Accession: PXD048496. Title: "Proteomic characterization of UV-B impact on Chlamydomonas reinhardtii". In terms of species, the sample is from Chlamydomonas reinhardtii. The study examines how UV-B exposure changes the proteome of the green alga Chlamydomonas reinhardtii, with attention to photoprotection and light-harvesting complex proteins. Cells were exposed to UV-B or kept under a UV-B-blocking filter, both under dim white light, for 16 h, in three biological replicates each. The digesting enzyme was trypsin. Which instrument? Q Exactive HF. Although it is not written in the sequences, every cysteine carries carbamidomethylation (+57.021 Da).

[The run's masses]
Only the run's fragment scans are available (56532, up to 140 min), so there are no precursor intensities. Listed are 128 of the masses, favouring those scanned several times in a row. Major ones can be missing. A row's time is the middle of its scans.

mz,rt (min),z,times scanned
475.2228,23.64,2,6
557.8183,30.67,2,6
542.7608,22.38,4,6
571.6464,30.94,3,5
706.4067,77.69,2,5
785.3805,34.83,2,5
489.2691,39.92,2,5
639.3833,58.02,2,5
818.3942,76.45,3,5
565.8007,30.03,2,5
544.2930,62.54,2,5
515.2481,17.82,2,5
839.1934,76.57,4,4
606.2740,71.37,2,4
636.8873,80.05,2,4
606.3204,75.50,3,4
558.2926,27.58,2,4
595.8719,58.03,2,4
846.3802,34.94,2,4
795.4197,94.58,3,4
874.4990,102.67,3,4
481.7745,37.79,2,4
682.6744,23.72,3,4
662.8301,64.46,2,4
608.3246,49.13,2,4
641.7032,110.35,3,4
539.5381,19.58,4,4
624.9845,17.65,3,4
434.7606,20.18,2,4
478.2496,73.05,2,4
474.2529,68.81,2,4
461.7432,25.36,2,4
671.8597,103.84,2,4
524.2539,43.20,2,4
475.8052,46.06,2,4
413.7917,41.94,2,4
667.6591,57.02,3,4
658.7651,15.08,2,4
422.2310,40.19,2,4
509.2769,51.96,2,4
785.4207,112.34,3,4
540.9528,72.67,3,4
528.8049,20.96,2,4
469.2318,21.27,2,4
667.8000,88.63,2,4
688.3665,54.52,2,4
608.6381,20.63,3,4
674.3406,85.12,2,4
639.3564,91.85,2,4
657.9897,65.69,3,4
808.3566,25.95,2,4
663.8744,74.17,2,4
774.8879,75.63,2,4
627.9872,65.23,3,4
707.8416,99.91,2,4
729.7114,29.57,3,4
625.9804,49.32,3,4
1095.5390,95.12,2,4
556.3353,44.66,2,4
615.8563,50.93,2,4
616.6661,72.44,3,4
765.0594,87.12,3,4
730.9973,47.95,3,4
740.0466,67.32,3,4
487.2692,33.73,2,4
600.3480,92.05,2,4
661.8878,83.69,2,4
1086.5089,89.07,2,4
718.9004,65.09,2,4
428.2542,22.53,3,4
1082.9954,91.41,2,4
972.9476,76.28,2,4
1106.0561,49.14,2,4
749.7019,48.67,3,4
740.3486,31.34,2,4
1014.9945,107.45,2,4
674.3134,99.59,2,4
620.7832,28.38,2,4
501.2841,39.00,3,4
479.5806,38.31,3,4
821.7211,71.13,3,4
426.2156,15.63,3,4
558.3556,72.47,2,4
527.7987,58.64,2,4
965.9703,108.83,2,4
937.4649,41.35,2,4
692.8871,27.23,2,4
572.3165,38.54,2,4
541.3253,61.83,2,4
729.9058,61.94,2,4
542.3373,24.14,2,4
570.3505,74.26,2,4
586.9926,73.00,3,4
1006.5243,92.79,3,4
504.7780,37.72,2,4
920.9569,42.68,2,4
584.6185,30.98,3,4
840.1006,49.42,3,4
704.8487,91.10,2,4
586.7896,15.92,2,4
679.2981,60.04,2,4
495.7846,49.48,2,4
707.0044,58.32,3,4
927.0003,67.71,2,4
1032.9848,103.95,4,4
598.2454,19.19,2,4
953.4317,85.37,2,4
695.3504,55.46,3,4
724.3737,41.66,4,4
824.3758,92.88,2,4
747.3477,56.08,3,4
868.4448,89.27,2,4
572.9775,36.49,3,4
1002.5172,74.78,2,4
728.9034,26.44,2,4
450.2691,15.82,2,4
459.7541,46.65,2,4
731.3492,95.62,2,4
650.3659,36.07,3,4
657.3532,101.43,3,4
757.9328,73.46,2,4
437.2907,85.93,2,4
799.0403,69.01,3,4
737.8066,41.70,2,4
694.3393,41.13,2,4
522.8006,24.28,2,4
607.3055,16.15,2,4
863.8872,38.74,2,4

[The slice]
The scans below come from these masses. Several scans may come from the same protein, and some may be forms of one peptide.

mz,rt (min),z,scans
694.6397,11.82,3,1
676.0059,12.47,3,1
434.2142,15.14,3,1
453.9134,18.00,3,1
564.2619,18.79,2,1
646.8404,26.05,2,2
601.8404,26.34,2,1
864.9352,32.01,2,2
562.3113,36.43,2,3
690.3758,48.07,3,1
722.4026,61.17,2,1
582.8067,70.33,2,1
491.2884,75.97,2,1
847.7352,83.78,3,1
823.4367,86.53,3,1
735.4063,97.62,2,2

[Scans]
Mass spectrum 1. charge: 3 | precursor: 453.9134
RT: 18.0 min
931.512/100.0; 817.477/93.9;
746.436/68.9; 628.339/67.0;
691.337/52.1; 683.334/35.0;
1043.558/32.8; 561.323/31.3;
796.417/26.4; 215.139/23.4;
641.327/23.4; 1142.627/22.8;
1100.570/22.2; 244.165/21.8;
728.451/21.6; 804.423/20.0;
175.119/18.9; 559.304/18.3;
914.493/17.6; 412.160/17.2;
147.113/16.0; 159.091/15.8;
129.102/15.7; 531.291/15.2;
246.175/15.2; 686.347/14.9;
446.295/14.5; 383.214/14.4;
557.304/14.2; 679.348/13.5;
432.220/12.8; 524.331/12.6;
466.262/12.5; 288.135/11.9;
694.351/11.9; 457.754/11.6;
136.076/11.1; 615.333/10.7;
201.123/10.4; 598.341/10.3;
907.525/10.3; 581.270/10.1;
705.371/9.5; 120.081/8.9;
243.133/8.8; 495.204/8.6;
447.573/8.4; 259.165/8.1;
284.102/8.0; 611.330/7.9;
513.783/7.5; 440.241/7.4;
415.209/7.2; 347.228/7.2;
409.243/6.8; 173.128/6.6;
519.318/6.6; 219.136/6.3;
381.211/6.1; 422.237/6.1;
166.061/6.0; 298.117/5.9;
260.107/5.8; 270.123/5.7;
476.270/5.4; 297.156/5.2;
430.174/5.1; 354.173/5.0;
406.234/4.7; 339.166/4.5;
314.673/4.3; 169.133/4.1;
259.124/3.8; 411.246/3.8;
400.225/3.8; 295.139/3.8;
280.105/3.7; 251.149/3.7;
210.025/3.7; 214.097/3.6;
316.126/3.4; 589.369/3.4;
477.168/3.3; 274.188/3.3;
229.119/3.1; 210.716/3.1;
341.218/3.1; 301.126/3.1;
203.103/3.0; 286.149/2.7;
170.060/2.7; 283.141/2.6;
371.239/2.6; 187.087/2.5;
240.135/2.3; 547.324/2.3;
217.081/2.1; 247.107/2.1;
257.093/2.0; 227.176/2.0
Fragment ions: 931.512 y9 | 817.477 y8 | 746.436 y7 | 561.323 y5 | 215.139 a2 | 1100.570 y10-NH3 | 559.304 y10²⁺ | 914.493 y9-NH3 | 412.160 int EWN-H2O | 147.113 y1 | 159.091 Imm-W | 129.102 y1-H2O | 446.295 y4 | 466.262 y9²⁺ | 457.754 y9-NH3²⁺ | 243.133 b2 | 347.228 y3 | 409.243 y8²⁺ | 430.174 int EWN
Proposed peptides:
* IEWNAGKDVTVK, 99%

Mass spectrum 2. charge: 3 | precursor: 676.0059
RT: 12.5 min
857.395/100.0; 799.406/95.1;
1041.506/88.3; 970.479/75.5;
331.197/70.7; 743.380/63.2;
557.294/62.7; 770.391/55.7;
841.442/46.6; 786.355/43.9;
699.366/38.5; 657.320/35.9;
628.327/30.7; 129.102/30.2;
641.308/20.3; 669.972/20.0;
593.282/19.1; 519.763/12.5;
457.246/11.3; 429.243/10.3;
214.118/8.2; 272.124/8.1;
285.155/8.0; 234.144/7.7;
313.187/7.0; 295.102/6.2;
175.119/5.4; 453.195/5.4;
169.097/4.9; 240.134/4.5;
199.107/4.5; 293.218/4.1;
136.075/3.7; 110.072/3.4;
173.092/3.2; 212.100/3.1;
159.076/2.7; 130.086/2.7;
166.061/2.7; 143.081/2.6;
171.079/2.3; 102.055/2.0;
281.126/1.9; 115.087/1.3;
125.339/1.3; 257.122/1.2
Fragment ions: 857.395 b9 | 1041.506 y11 | 970.479 y10 | 331.197 y3 | 557.294 y5 | 770.391 y8 | 841.442 y9 | 786.355 b8 | 699.366 y7 | 657.320 b7 | 628.327 y6 | 129.102 y1-H2O | 593.282 b12²⁺ | 519.763 b11-H2O²⁺ | 457.246 b5 | 429.243 a5 | 214.118 int AAA | 272.124 int AAE | 285.155 int AAAA | 234.144 y2 | 313.187 y3-H2O | 169.097 int AP | 240.134 int AAP | 130.086 y1-NH3 | 143.081 int AA | 102.055 Imm-E | 115.087 int AA-CO
Proposed peptides:
* KADAAAEEAKAEAAAAPEPSK, 99%

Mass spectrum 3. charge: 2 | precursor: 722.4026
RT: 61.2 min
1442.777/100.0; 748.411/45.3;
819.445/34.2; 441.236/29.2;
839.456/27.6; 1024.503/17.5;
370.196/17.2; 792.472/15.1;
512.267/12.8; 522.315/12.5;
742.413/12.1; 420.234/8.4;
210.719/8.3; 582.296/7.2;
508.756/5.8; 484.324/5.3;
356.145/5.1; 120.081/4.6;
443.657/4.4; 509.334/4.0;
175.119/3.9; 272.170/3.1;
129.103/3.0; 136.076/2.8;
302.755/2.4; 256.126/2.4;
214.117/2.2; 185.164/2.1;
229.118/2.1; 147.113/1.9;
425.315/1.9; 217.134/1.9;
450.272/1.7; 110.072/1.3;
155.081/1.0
Fragment ions: 748.411 y6 | 819.445 y7 | 441.236 b4 | 370.196 b3 | 512.267 b5 | 522.315 y4 | 175.119 y1 | 110.072 Imm-H
Proposed peptides:
* [+27.9949]-ILDAAIAPEPIHR, 90%

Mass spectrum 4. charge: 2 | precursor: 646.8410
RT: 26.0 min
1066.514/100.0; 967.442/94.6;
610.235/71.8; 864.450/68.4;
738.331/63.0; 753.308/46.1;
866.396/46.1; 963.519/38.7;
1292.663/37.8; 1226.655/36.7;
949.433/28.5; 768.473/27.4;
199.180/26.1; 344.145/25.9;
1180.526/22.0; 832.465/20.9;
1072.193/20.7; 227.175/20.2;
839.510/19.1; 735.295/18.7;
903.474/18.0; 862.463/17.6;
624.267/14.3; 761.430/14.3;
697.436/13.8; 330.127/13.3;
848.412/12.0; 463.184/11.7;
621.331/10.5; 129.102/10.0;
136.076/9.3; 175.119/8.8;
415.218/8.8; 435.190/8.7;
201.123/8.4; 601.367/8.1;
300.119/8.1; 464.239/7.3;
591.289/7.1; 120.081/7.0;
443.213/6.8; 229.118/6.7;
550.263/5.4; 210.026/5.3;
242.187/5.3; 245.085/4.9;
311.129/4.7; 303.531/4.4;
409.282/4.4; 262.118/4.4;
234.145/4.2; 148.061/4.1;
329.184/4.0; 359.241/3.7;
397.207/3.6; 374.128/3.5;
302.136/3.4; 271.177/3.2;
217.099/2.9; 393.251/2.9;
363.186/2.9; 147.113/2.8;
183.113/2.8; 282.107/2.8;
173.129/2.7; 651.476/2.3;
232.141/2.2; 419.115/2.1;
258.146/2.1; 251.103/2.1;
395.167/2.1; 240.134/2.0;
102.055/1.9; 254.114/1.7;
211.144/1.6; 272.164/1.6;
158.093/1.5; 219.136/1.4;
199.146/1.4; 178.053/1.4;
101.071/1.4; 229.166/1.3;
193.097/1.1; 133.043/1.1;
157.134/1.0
Fragment ions: 1066.514 y9 | 967.442 y8 | 753.308 y6 | 866.396 y7 | 949.433 y8-H2O | 199.180 a2 | 227.175 b2 | 735.295 y6-H2O | 624.267 y5 | 129.102 y1-H2O | 464.239 y4 | 409.282 b4-H2O | 234.145 y2 | 363.186 y3 | 147.113 y1 | 102.055 Imm-E | 133.043 Imm-C(cam)
Proposed peptides:
* LIVTIECTESK, 99%
Probably mixed in: IDDVIKPSDYE (2+), giving 148.061 y1 | 229.118 b2 | 344.145 b3 | 443.213 b4 | 610.235 y5 | 738.331 y6

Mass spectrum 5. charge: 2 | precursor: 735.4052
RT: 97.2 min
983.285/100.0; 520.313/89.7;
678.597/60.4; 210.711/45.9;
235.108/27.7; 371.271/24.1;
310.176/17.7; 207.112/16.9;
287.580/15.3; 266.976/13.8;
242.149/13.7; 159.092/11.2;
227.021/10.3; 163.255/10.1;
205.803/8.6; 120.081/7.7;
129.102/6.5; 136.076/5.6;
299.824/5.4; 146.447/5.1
Fragment ions: 520.313 y4 | 235.108 b2 | 310.176 y2 | 207.112 a2 | 120.081 Imm-F | 129.102 y1-H2O | 136.076 Imm-Y
Proposed peptides:
* SFVQFVLEPLYK, 90%

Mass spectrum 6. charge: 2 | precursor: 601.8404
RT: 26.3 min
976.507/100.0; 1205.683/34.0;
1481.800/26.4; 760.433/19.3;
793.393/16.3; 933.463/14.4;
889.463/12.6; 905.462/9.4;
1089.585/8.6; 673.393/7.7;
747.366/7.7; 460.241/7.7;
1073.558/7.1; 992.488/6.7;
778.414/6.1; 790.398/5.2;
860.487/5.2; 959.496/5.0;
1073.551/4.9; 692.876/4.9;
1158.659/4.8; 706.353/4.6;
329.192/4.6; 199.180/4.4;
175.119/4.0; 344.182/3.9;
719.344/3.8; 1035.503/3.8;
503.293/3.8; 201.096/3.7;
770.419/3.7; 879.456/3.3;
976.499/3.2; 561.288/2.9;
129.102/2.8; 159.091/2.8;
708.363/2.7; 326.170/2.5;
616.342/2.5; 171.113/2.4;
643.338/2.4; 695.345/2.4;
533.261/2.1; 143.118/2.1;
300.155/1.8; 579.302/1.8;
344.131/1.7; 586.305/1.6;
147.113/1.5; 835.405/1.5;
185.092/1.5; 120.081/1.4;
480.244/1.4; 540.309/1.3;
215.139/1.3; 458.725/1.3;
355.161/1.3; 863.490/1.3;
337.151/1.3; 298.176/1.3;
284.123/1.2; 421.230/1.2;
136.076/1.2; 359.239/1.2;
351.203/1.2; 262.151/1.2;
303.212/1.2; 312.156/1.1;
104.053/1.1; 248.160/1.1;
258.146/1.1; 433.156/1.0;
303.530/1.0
Fragment ions: 976.507 y10 | 760.433 y8 | 889.463 y9 | 1089.585 y11 | 673.393 y7 | 959.496 y10-NH3 | 199.180 a2 | 175.119 y1 | 503.293 y5 | 480.244 y10-NH3²⁺ | 258.146 int SGI
Proposed peptides:
* ILSESGIASGIR, 99%

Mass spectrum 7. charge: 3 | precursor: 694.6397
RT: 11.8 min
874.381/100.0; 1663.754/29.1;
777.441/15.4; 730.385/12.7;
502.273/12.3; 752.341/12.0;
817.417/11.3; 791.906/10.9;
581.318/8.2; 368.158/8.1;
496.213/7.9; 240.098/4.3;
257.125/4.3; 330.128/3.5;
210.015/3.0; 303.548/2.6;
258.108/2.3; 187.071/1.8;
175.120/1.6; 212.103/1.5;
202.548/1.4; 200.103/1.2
Fragment ions: 874.381 y8 | 502.273 y5 | 752.341 b6 | 368.158 b3 | 496.213 b4 | 240.098 b2 | 257.125 int QQ | 258.108 int GEA | 187.071 int GE | 175.120 y1 | 212.103 a2 | 200.103 int AAG
Proposed peptides:
* [-17.0265]-QQQQQQQGEAAPCDAAGQR, 90%

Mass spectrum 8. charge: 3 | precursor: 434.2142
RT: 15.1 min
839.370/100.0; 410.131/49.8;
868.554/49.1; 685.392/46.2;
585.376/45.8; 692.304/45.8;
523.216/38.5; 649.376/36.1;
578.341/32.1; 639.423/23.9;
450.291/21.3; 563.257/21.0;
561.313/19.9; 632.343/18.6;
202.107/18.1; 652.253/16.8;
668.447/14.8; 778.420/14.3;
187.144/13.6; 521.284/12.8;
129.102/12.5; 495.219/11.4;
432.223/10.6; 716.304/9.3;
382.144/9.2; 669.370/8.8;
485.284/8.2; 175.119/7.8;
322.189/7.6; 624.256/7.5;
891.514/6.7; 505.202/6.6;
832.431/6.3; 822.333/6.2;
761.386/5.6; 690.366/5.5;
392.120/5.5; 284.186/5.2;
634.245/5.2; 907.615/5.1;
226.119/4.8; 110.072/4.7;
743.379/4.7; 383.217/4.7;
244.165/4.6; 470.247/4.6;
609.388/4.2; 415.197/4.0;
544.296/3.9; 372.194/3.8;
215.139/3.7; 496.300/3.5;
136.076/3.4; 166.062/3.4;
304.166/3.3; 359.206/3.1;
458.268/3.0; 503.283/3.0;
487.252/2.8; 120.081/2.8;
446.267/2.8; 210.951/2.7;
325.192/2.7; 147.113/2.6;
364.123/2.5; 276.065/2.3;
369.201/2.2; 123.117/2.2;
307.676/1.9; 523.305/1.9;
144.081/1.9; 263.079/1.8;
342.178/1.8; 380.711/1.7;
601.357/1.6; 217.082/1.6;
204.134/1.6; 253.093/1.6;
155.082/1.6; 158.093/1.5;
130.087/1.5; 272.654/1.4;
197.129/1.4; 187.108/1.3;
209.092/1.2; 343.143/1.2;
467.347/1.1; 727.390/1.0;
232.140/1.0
Fragment ions: 410.131 b3 | 523.216 b4 | 649.376 y5 | 578.341 y4 | 450.291 y3 | 561.313 y4-NH3 | 632.343 y5-NH3 | 652.253 b5 | 778.420 y6 | 129.102 y1-H2O | 495.219 a4 | 891.514 y7 | 505.202 b4-H2O | 761.386 y6-NH3 | 392.120 b3-H2O | 634.245 b5-H2O | 110.072 Imm-H | 166.062 b1 | 120.081 Imm-F | 325.192 y5²⁺ | 147.113 y1 | 263.079 b2-H2O | 380.711 y6-H2O²⁺ | 253.093 a2 | 130.087 y1-NH3
Proposed peptides:
* [+27.9949]-HDELEAQFRK, 90%

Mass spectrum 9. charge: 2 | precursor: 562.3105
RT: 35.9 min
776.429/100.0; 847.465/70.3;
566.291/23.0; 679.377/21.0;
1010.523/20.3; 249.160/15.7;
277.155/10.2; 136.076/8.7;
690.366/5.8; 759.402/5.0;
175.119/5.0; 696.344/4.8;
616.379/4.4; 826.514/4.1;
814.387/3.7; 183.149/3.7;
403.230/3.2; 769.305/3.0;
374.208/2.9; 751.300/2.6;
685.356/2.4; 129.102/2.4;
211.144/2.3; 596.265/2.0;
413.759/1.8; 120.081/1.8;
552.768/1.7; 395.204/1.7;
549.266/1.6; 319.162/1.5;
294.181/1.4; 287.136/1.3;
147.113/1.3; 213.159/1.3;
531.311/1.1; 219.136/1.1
Fragment ions: 776.429 y6 | 847.465 y7 | 566.291 y4 | 679.377 y5 | 1010.523 y8 | 249.160 a2 | 277.155 b2 | 136.076 Imm-Y | 759.402 y6-NH3 | 175.119 y1 | 183.149 int PL-CO | 403.230 y3 | 374.208 int PLY | 211.144 int PL | 549.266 y4-NH3 | 287.136 y2-NH3
Proposed peptides:
* LYAPLYVER, 99%

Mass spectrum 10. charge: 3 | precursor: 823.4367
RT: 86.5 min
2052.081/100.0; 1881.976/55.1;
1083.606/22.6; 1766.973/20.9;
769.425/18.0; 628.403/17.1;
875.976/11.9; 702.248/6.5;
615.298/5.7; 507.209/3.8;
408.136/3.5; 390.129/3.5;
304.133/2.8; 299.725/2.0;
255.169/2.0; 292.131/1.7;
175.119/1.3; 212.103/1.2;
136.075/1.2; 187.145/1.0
Fragment ions: 2052.081 y19 | 1881.976 y17 | 1766.973 y16 | 769.425 y14²⁺ | 304.133 b3 | 175.119 y1
Proposed peptides:
* MATLGLDQTPEEFVAGLAPPVRR, 90%

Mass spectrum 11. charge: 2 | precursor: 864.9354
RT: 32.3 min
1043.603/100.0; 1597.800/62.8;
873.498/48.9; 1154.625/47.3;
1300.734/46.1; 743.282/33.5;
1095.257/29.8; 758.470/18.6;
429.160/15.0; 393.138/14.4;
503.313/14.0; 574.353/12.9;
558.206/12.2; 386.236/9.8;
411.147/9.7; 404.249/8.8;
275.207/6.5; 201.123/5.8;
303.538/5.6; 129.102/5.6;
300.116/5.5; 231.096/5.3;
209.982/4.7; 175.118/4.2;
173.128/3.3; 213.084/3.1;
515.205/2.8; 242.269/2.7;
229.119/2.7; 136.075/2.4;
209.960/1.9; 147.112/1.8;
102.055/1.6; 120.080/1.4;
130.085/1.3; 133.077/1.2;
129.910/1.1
Fragment ions: 1043.603 y10 | 873.498 y8 | 1154.625 y11-NH3 | 743.282 b7 | 758.470 y7 | 429.160 b4 | 503.313 y4 | 574.353 y5 | 558.206 b5 | 386.236 y3-H2O | 411.147 b4-H2O | 404.249 y3 | 275.207 y2 | 201.123 int LD-CO | 129.102 y1-H2O | 300.116 b3 | 231.096 int TE | 213.084 int TE-H2O | 229.119 int LD | 147.112 y1 | 102.055 Imm-E | 130.085 y1-NH3
Proposed peptides:
* [-17.0265]-QSTEEQGLDLAAVEKK, 99%

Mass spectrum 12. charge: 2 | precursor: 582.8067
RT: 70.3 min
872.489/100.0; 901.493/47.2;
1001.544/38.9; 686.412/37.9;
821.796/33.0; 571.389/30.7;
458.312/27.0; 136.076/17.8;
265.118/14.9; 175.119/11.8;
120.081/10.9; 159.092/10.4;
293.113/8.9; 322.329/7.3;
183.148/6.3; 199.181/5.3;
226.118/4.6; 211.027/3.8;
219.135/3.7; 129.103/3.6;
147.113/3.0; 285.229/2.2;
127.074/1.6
Fragment ions: 872.489 y7 | 1001.544 y8 | 686.412 y6 | 571.389 y5 | 458.312 y4 | 136.076 Imm-Y | 265.118 a2 | 175.119 y1 | 159.092 Imm-W | 293.113 b2
Proposed peptides:
* YEWDLLAVR, 99%

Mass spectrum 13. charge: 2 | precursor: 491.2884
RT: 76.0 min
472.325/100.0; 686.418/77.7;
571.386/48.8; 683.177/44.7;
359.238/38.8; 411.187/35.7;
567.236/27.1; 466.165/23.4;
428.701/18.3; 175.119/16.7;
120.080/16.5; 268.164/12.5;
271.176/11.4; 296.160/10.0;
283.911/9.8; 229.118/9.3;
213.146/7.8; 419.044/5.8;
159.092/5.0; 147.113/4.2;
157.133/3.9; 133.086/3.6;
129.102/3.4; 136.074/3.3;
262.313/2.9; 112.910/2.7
Fragment ions: 472.325 y4 | 686.418 y6 | 571.386 y5 | 359.238 y3 | 411.187 b4 | 175.119 y1 | 268.164 a3 | 271.176 y2-NH3 | 296.160 b3 | 229.118 int LD
Proposed peptides:
* [-17.0265]-QALDVLALR, 99%

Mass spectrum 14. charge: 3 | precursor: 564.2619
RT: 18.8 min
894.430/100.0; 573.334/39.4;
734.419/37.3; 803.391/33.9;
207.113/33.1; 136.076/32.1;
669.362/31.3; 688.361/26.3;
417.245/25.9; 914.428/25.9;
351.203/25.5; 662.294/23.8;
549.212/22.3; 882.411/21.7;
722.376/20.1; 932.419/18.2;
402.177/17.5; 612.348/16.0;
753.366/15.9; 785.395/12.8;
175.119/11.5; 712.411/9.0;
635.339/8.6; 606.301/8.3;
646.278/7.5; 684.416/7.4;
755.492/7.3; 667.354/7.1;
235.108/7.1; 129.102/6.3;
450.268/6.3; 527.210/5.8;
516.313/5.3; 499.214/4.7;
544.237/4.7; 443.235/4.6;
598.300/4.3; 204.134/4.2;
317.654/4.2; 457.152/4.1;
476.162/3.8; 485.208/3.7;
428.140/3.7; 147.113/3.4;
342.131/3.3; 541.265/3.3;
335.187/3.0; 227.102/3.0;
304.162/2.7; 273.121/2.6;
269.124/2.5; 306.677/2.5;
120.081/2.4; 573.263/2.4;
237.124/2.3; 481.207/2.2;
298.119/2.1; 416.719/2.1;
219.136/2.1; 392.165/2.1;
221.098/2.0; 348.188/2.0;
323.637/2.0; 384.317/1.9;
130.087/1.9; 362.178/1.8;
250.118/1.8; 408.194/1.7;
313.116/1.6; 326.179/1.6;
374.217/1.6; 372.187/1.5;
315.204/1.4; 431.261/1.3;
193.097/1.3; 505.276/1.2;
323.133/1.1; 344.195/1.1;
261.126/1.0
Fragment ions: 573.334 y5 | 803.391 y7 | 136.076 Imm-Y | 688.361 y6 | 417.245 y3 | 914.428 y8-H2O | 662.294 b5 | 549.212 b4 | 402.177 b3 | 175.119 y1 | 516.313 y4 | 598.300 b5-CH4SO | 342.131 int PED | 304.162 y2 | 237.124 a2
Proposed peptides:
* TYHM[+15.9949]LPEDDGVLER, 99%

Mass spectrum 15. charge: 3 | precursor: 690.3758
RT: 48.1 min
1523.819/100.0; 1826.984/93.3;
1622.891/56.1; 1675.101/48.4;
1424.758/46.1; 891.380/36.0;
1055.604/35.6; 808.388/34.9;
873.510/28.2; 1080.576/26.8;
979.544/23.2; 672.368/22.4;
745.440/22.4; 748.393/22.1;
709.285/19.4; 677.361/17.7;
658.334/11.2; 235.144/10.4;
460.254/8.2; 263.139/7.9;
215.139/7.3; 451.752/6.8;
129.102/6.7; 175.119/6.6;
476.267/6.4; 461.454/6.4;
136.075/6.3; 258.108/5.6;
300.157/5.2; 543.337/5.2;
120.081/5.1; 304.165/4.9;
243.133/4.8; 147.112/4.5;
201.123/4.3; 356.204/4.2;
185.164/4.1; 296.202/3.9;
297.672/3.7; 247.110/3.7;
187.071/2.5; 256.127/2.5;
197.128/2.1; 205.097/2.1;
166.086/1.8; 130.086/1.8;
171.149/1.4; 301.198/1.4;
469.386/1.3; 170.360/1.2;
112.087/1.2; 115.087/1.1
Fragment ions: 1523.819 y14 | 1826.984 y17 | 1622.891 y15 | 1424.758 y13 | 1080.576 y9-NH3 | 677.361 y12²⁺ | 215.139 a2 | 175.119 y1 | 258.108 int EQ | 300.157 b3 | 120.081 Imm-F | 304.165 int GFV | 243.133 b2 | 187.071 int EG | 205.097 int GF | 112.087 Imm-R-NH3
Proposed peptides:
* LEGFVVAAGQPLGEQELRR, 90%

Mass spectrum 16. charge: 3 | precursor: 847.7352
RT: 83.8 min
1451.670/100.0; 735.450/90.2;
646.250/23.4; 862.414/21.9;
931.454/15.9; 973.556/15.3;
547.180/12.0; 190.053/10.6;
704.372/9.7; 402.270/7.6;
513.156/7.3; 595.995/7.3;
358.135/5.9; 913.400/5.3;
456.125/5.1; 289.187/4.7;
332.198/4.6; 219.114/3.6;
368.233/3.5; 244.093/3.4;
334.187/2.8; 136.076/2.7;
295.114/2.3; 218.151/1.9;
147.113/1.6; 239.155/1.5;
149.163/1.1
Fragment ions: 1451.670 y14 | 735.450 y7 | 646.250 b5 | 547.180 b4 | 190.053 b1 | 402.270 y4 | 358.135 int DQN | 289.187 y3 | 332.198 int FAL | 219.114 int FA | 368.233 y7²⁺ | 244.093 int DQ | 334.187 int PHV | 218.151 y2 | 147.113 y1
Proposed peptides:
* [+42.0106]-M[+15.9949]DQNVFALLGDDENADPHVLAAK, 90%

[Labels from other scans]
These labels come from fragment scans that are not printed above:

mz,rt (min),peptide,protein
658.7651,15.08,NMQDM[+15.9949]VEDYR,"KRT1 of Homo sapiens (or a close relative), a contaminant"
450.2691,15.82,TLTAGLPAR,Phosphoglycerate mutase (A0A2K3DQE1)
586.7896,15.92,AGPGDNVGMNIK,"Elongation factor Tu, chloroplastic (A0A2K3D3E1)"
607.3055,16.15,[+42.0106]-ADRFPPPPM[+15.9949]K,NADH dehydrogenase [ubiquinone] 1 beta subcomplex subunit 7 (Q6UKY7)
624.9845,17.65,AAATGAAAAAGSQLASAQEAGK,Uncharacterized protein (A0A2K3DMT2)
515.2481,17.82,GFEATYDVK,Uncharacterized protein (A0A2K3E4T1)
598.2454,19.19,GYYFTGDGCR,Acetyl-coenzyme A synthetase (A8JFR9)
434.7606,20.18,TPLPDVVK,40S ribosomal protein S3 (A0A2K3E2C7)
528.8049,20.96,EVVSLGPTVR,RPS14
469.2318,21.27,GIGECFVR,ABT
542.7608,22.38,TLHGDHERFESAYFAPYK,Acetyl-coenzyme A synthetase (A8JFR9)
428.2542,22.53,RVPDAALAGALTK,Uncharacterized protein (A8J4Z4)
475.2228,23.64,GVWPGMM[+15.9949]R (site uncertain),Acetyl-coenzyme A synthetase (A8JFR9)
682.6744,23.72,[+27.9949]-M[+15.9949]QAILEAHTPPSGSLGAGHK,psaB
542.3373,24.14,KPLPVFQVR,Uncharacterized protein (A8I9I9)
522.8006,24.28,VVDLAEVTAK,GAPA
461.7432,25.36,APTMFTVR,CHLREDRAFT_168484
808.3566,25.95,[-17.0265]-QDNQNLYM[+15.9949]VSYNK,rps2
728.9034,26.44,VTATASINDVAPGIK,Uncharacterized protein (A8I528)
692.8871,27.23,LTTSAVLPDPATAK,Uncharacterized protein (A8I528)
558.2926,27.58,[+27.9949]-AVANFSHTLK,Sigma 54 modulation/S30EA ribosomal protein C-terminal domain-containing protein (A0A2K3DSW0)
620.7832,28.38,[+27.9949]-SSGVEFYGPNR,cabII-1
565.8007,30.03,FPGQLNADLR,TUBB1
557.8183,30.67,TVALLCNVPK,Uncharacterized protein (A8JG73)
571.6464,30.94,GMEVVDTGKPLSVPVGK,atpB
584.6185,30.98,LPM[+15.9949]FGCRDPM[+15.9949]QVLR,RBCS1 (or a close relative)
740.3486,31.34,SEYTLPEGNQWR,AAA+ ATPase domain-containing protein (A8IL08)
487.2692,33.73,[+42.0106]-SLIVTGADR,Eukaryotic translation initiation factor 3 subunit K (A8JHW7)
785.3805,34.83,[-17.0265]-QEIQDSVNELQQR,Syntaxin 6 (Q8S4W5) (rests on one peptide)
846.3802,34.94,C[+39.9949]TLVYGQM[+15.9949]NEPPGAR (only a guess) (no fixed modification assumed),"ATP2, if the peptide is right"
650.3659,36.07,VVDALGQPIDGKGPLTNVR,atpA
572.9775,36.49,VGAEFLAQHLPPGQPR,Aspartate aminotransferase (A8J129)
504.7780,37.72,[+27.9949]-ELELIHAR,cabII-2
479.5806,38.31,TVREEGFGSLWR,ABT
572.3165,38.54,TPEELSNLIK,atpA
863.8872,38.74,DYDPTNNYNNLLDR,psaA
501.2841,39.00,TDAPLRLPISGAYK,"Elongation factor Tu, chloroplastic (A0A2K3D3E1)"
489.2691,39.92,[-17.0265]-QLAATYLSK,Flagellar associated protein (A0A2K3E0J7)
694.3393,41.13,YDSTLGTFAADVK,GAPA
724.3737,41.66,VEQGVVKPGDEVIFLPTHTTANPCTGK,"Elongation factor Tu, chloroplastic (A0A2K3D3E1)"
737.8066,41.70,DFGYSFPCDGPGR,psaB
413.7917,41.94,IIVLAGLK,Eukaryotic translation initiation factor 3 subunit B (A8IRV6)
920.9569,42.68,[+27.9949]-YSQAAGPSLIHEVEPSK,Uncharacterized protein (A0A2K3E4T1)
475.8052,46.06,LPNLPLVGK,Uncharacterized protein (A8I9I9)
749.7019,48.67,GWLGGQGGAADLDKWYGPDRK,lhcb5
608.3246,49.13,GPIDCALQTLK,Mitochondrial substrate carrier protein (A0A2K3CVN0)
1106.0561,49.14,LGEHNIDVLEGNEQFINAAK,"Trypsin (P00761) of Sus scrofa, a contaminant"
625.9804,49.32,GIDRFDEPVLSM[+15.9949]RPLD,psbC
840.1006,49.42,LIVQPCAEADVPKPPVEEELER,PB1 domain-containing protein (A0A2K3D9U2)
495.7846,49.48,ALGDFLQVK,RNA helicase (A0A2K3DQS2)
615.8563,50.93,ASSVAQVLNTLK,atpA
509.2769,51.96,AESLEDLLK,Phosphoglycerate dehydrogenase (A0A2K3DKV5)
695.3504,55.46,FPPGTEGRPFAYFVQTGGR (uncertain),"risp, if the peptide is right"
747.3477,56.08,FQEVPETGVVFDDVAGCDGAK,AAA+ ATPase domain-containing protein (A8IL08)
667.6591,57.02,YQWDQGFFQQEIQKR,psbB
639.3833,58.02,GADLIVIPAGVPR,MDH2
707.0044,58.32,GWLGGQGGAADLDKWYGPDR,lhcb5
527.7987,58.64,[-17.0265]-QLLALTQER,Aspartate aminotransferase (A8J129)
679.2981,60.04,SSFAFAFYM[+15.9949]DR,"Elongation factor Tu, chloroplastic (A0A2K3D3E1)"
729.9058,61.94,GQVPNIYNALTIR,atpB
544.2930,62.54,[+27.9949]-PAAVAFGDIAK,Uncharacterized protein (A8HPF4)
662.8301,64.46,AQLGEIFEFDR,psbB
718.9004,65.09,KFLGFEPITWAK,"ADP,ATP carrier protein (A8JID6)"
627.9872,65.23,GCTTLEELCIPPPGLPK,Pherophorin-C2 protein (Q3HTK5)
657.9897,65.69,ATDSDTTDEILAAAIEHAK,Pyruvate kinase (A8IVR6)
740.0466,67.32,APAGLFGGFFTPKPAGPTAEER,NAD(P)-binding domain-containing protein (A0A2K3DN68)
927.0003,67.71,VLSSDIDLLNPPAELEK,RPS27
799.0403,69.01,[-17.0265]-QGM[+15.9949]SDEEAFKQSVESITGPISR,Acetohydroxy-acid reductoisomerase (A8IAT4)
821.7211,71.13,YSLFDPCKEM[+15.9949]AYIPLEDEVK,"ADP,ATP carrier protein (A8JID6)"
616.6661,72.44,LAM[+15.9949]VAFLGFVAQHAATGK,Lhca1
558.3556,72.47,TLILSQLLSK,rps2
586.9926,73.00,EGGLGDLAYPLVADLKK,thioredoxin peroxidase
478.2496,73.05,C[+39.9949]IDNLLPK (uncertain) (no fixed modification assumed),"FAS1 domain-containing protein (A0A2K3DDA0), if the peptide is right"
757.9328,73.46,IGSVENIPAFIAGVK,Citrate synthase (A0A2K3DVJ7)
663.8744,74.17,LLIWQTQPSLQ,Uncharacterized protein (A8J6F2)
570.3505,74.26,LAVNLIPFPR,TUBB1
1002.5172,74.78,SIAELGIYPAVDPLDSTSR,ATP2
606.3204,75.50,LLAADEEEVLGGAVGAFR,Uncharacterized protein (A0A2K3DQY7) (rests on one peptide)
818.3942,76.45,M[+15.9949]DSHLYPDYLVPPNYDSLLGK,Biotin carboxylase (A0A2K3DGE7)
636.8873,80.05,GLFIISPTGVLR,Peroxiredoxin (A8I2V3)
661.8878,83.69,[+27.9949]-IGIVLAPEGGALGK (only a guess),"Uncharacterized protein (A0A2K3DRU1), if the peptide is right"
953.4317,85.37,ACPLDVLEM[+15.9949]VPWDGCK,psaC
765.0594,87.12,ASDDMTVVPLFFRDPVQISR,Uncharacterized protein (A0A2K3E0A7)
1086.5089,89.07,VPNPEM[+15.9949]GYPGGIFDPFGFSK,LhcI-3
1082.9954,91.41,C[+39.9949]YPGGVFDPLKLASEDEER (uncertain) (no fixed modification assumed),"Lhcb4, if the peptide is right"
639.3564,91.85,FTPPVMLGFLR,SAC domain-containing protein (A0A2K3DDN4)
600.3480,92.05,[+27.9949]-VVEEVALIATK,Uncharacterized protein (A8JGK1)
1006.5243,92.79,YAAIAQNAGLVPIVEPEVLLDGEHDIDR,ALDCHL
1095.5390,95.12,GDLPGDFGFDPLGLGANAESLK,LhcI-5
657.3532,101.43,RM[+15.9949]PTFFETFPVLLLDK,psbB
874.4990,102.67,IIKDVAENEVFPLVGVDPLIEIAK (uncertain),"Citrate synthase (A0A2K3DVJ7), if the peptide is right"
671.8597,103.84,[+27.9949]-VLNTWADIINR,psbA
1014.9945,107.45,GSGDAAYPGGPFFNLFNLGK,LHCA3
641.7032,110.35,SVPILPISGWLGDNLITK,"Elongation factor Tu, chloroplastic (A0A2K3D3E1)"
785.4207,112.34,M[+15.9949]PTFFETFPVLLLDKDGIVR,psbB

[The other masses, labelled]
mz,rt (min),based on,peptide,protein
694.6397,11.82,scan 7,[-17.0265]-QQQQQQQGEAAPCDAAGQR,tRNA ligase phosphodiesterase domain-containing protein (A0A2K3DLH3)
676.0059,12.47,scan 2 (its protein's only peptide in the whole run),KADAAAEEAKAEAAAAPEPSK,DUF3593 domain-containing protein (A0A2K3DHQ9) (rests on one peptide)
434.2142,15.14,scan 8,[+27.9949]-HDELEAQFRK,Uncharacterized protein (A8J513)
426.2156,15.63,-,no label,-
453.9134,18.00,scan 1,IEWNAGKDVTVK,Uncharacterized protein (A8J513)
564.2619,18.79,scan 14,TYHM[+15.9949]LPEDDGVLER,Uncharacterized protein (A8J513)
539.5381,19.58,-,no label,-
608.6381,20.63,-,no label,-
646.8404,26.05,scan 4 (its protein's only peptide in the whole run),LIVTIECTESK,Uncharacterized protein (A8I1D3) (rests on one peptide)
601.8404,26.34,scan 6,ILSESGIASGIR,Alanine--tRNA ligase (A0A2K3DH31)
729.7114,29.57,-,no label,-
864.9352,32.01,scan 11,[-17.0265]-QSTEEQGLDLAAVEKK,Hyaluronan/mRNA-binding protein domain-containing protein (A8J087)
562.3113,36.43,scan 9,LYAPLYVER,Uncharacterized protein (A8J513)
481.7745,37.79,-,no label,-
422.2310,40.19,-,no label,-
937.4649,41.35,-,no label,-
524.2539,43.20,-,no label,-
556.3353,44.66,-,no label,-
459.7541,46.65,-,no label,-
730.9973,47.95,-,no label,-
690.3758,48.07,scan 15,LEGFVVAAGQPLGEQELRR,tRNA ligase phosphodiesterase domain-containing protein (A0A2K3DLH3)
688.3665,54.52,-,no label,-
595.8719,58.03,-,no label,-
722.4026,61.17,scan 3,[+27.9949]-ILDAAIAPEPIHR,"Elongation factor Tu, chloroplastic (A8JCA8)"
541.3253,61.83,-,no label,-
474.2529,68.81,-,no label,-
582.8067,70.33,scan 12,YEWDLLAVR,"Elongation factor Tu, chloroplastic (A8JCA8)"
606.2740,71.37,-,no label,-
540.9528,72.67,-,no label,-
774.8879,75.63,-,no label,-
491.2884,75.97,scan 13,[-17.0265]-QALDVLALR,tRNA ligase phosphodiesterase domain-containing protein (A0A2K3DLH3)
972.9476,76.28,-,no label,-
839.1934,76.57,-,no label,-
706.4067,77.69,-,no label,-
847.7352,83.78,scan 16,[+42.0106]-M[+15.9949]DQNVFALLGDDENADPHVLAAK,Hyaluronan/mRNA-binding protein domain-containing protein (A8J087)
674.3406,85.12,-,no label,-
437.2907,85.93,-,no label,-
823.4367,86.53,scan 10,MATLGLDQTPEEFVAGLAPPVRR,Uncharacterized protein (A8J513)
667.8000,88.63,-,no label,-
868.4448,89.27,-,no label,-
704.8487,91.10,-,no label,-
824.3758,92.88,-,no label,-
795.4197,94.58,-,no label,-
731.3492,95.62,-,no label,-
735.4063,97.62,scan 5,SFVQFVLEPLYK,"Elongation factor Tu, chloroplastic (A8JCA8)"
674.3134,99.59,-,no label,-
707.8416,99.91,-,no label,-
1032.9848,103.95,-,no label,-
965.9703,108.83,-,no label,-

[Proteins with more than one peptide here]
- Scans 1, 8, 9, 10 and 14: 5 peptides of Uncharacterized protein (CHLRE_09g416350v5, A8J513). These scans cover residues 14-36, 48-57, 69-77, 169-182 and 188-199 of its 334 residues.
- Scans 3, 5 and 12: 3 peptides of Elongation factor Tu, chloroplastic (CHLRE_17g737250v5, A8JCA8). These scans cover residues 385-396, 739-747 and 808-820 of its 989 residues.
- Scans 7, 13 and 15: 3 peptides of tRNA ligase phosphodiesterase domain-containing protein (CHLRE_07g352800v5, A0A2K3DLH3). These scans cover residues 52-70, 305-313 and 355-373 of its 1396 residues.
- Scans 11 and 16: 2 peptides of Hyaluronan/mRNA-binding protein domain-containing protein (CHLRE_09g393358v5, A8J087). These scans cover residues 1-23 and 237-252 of its 361 residues.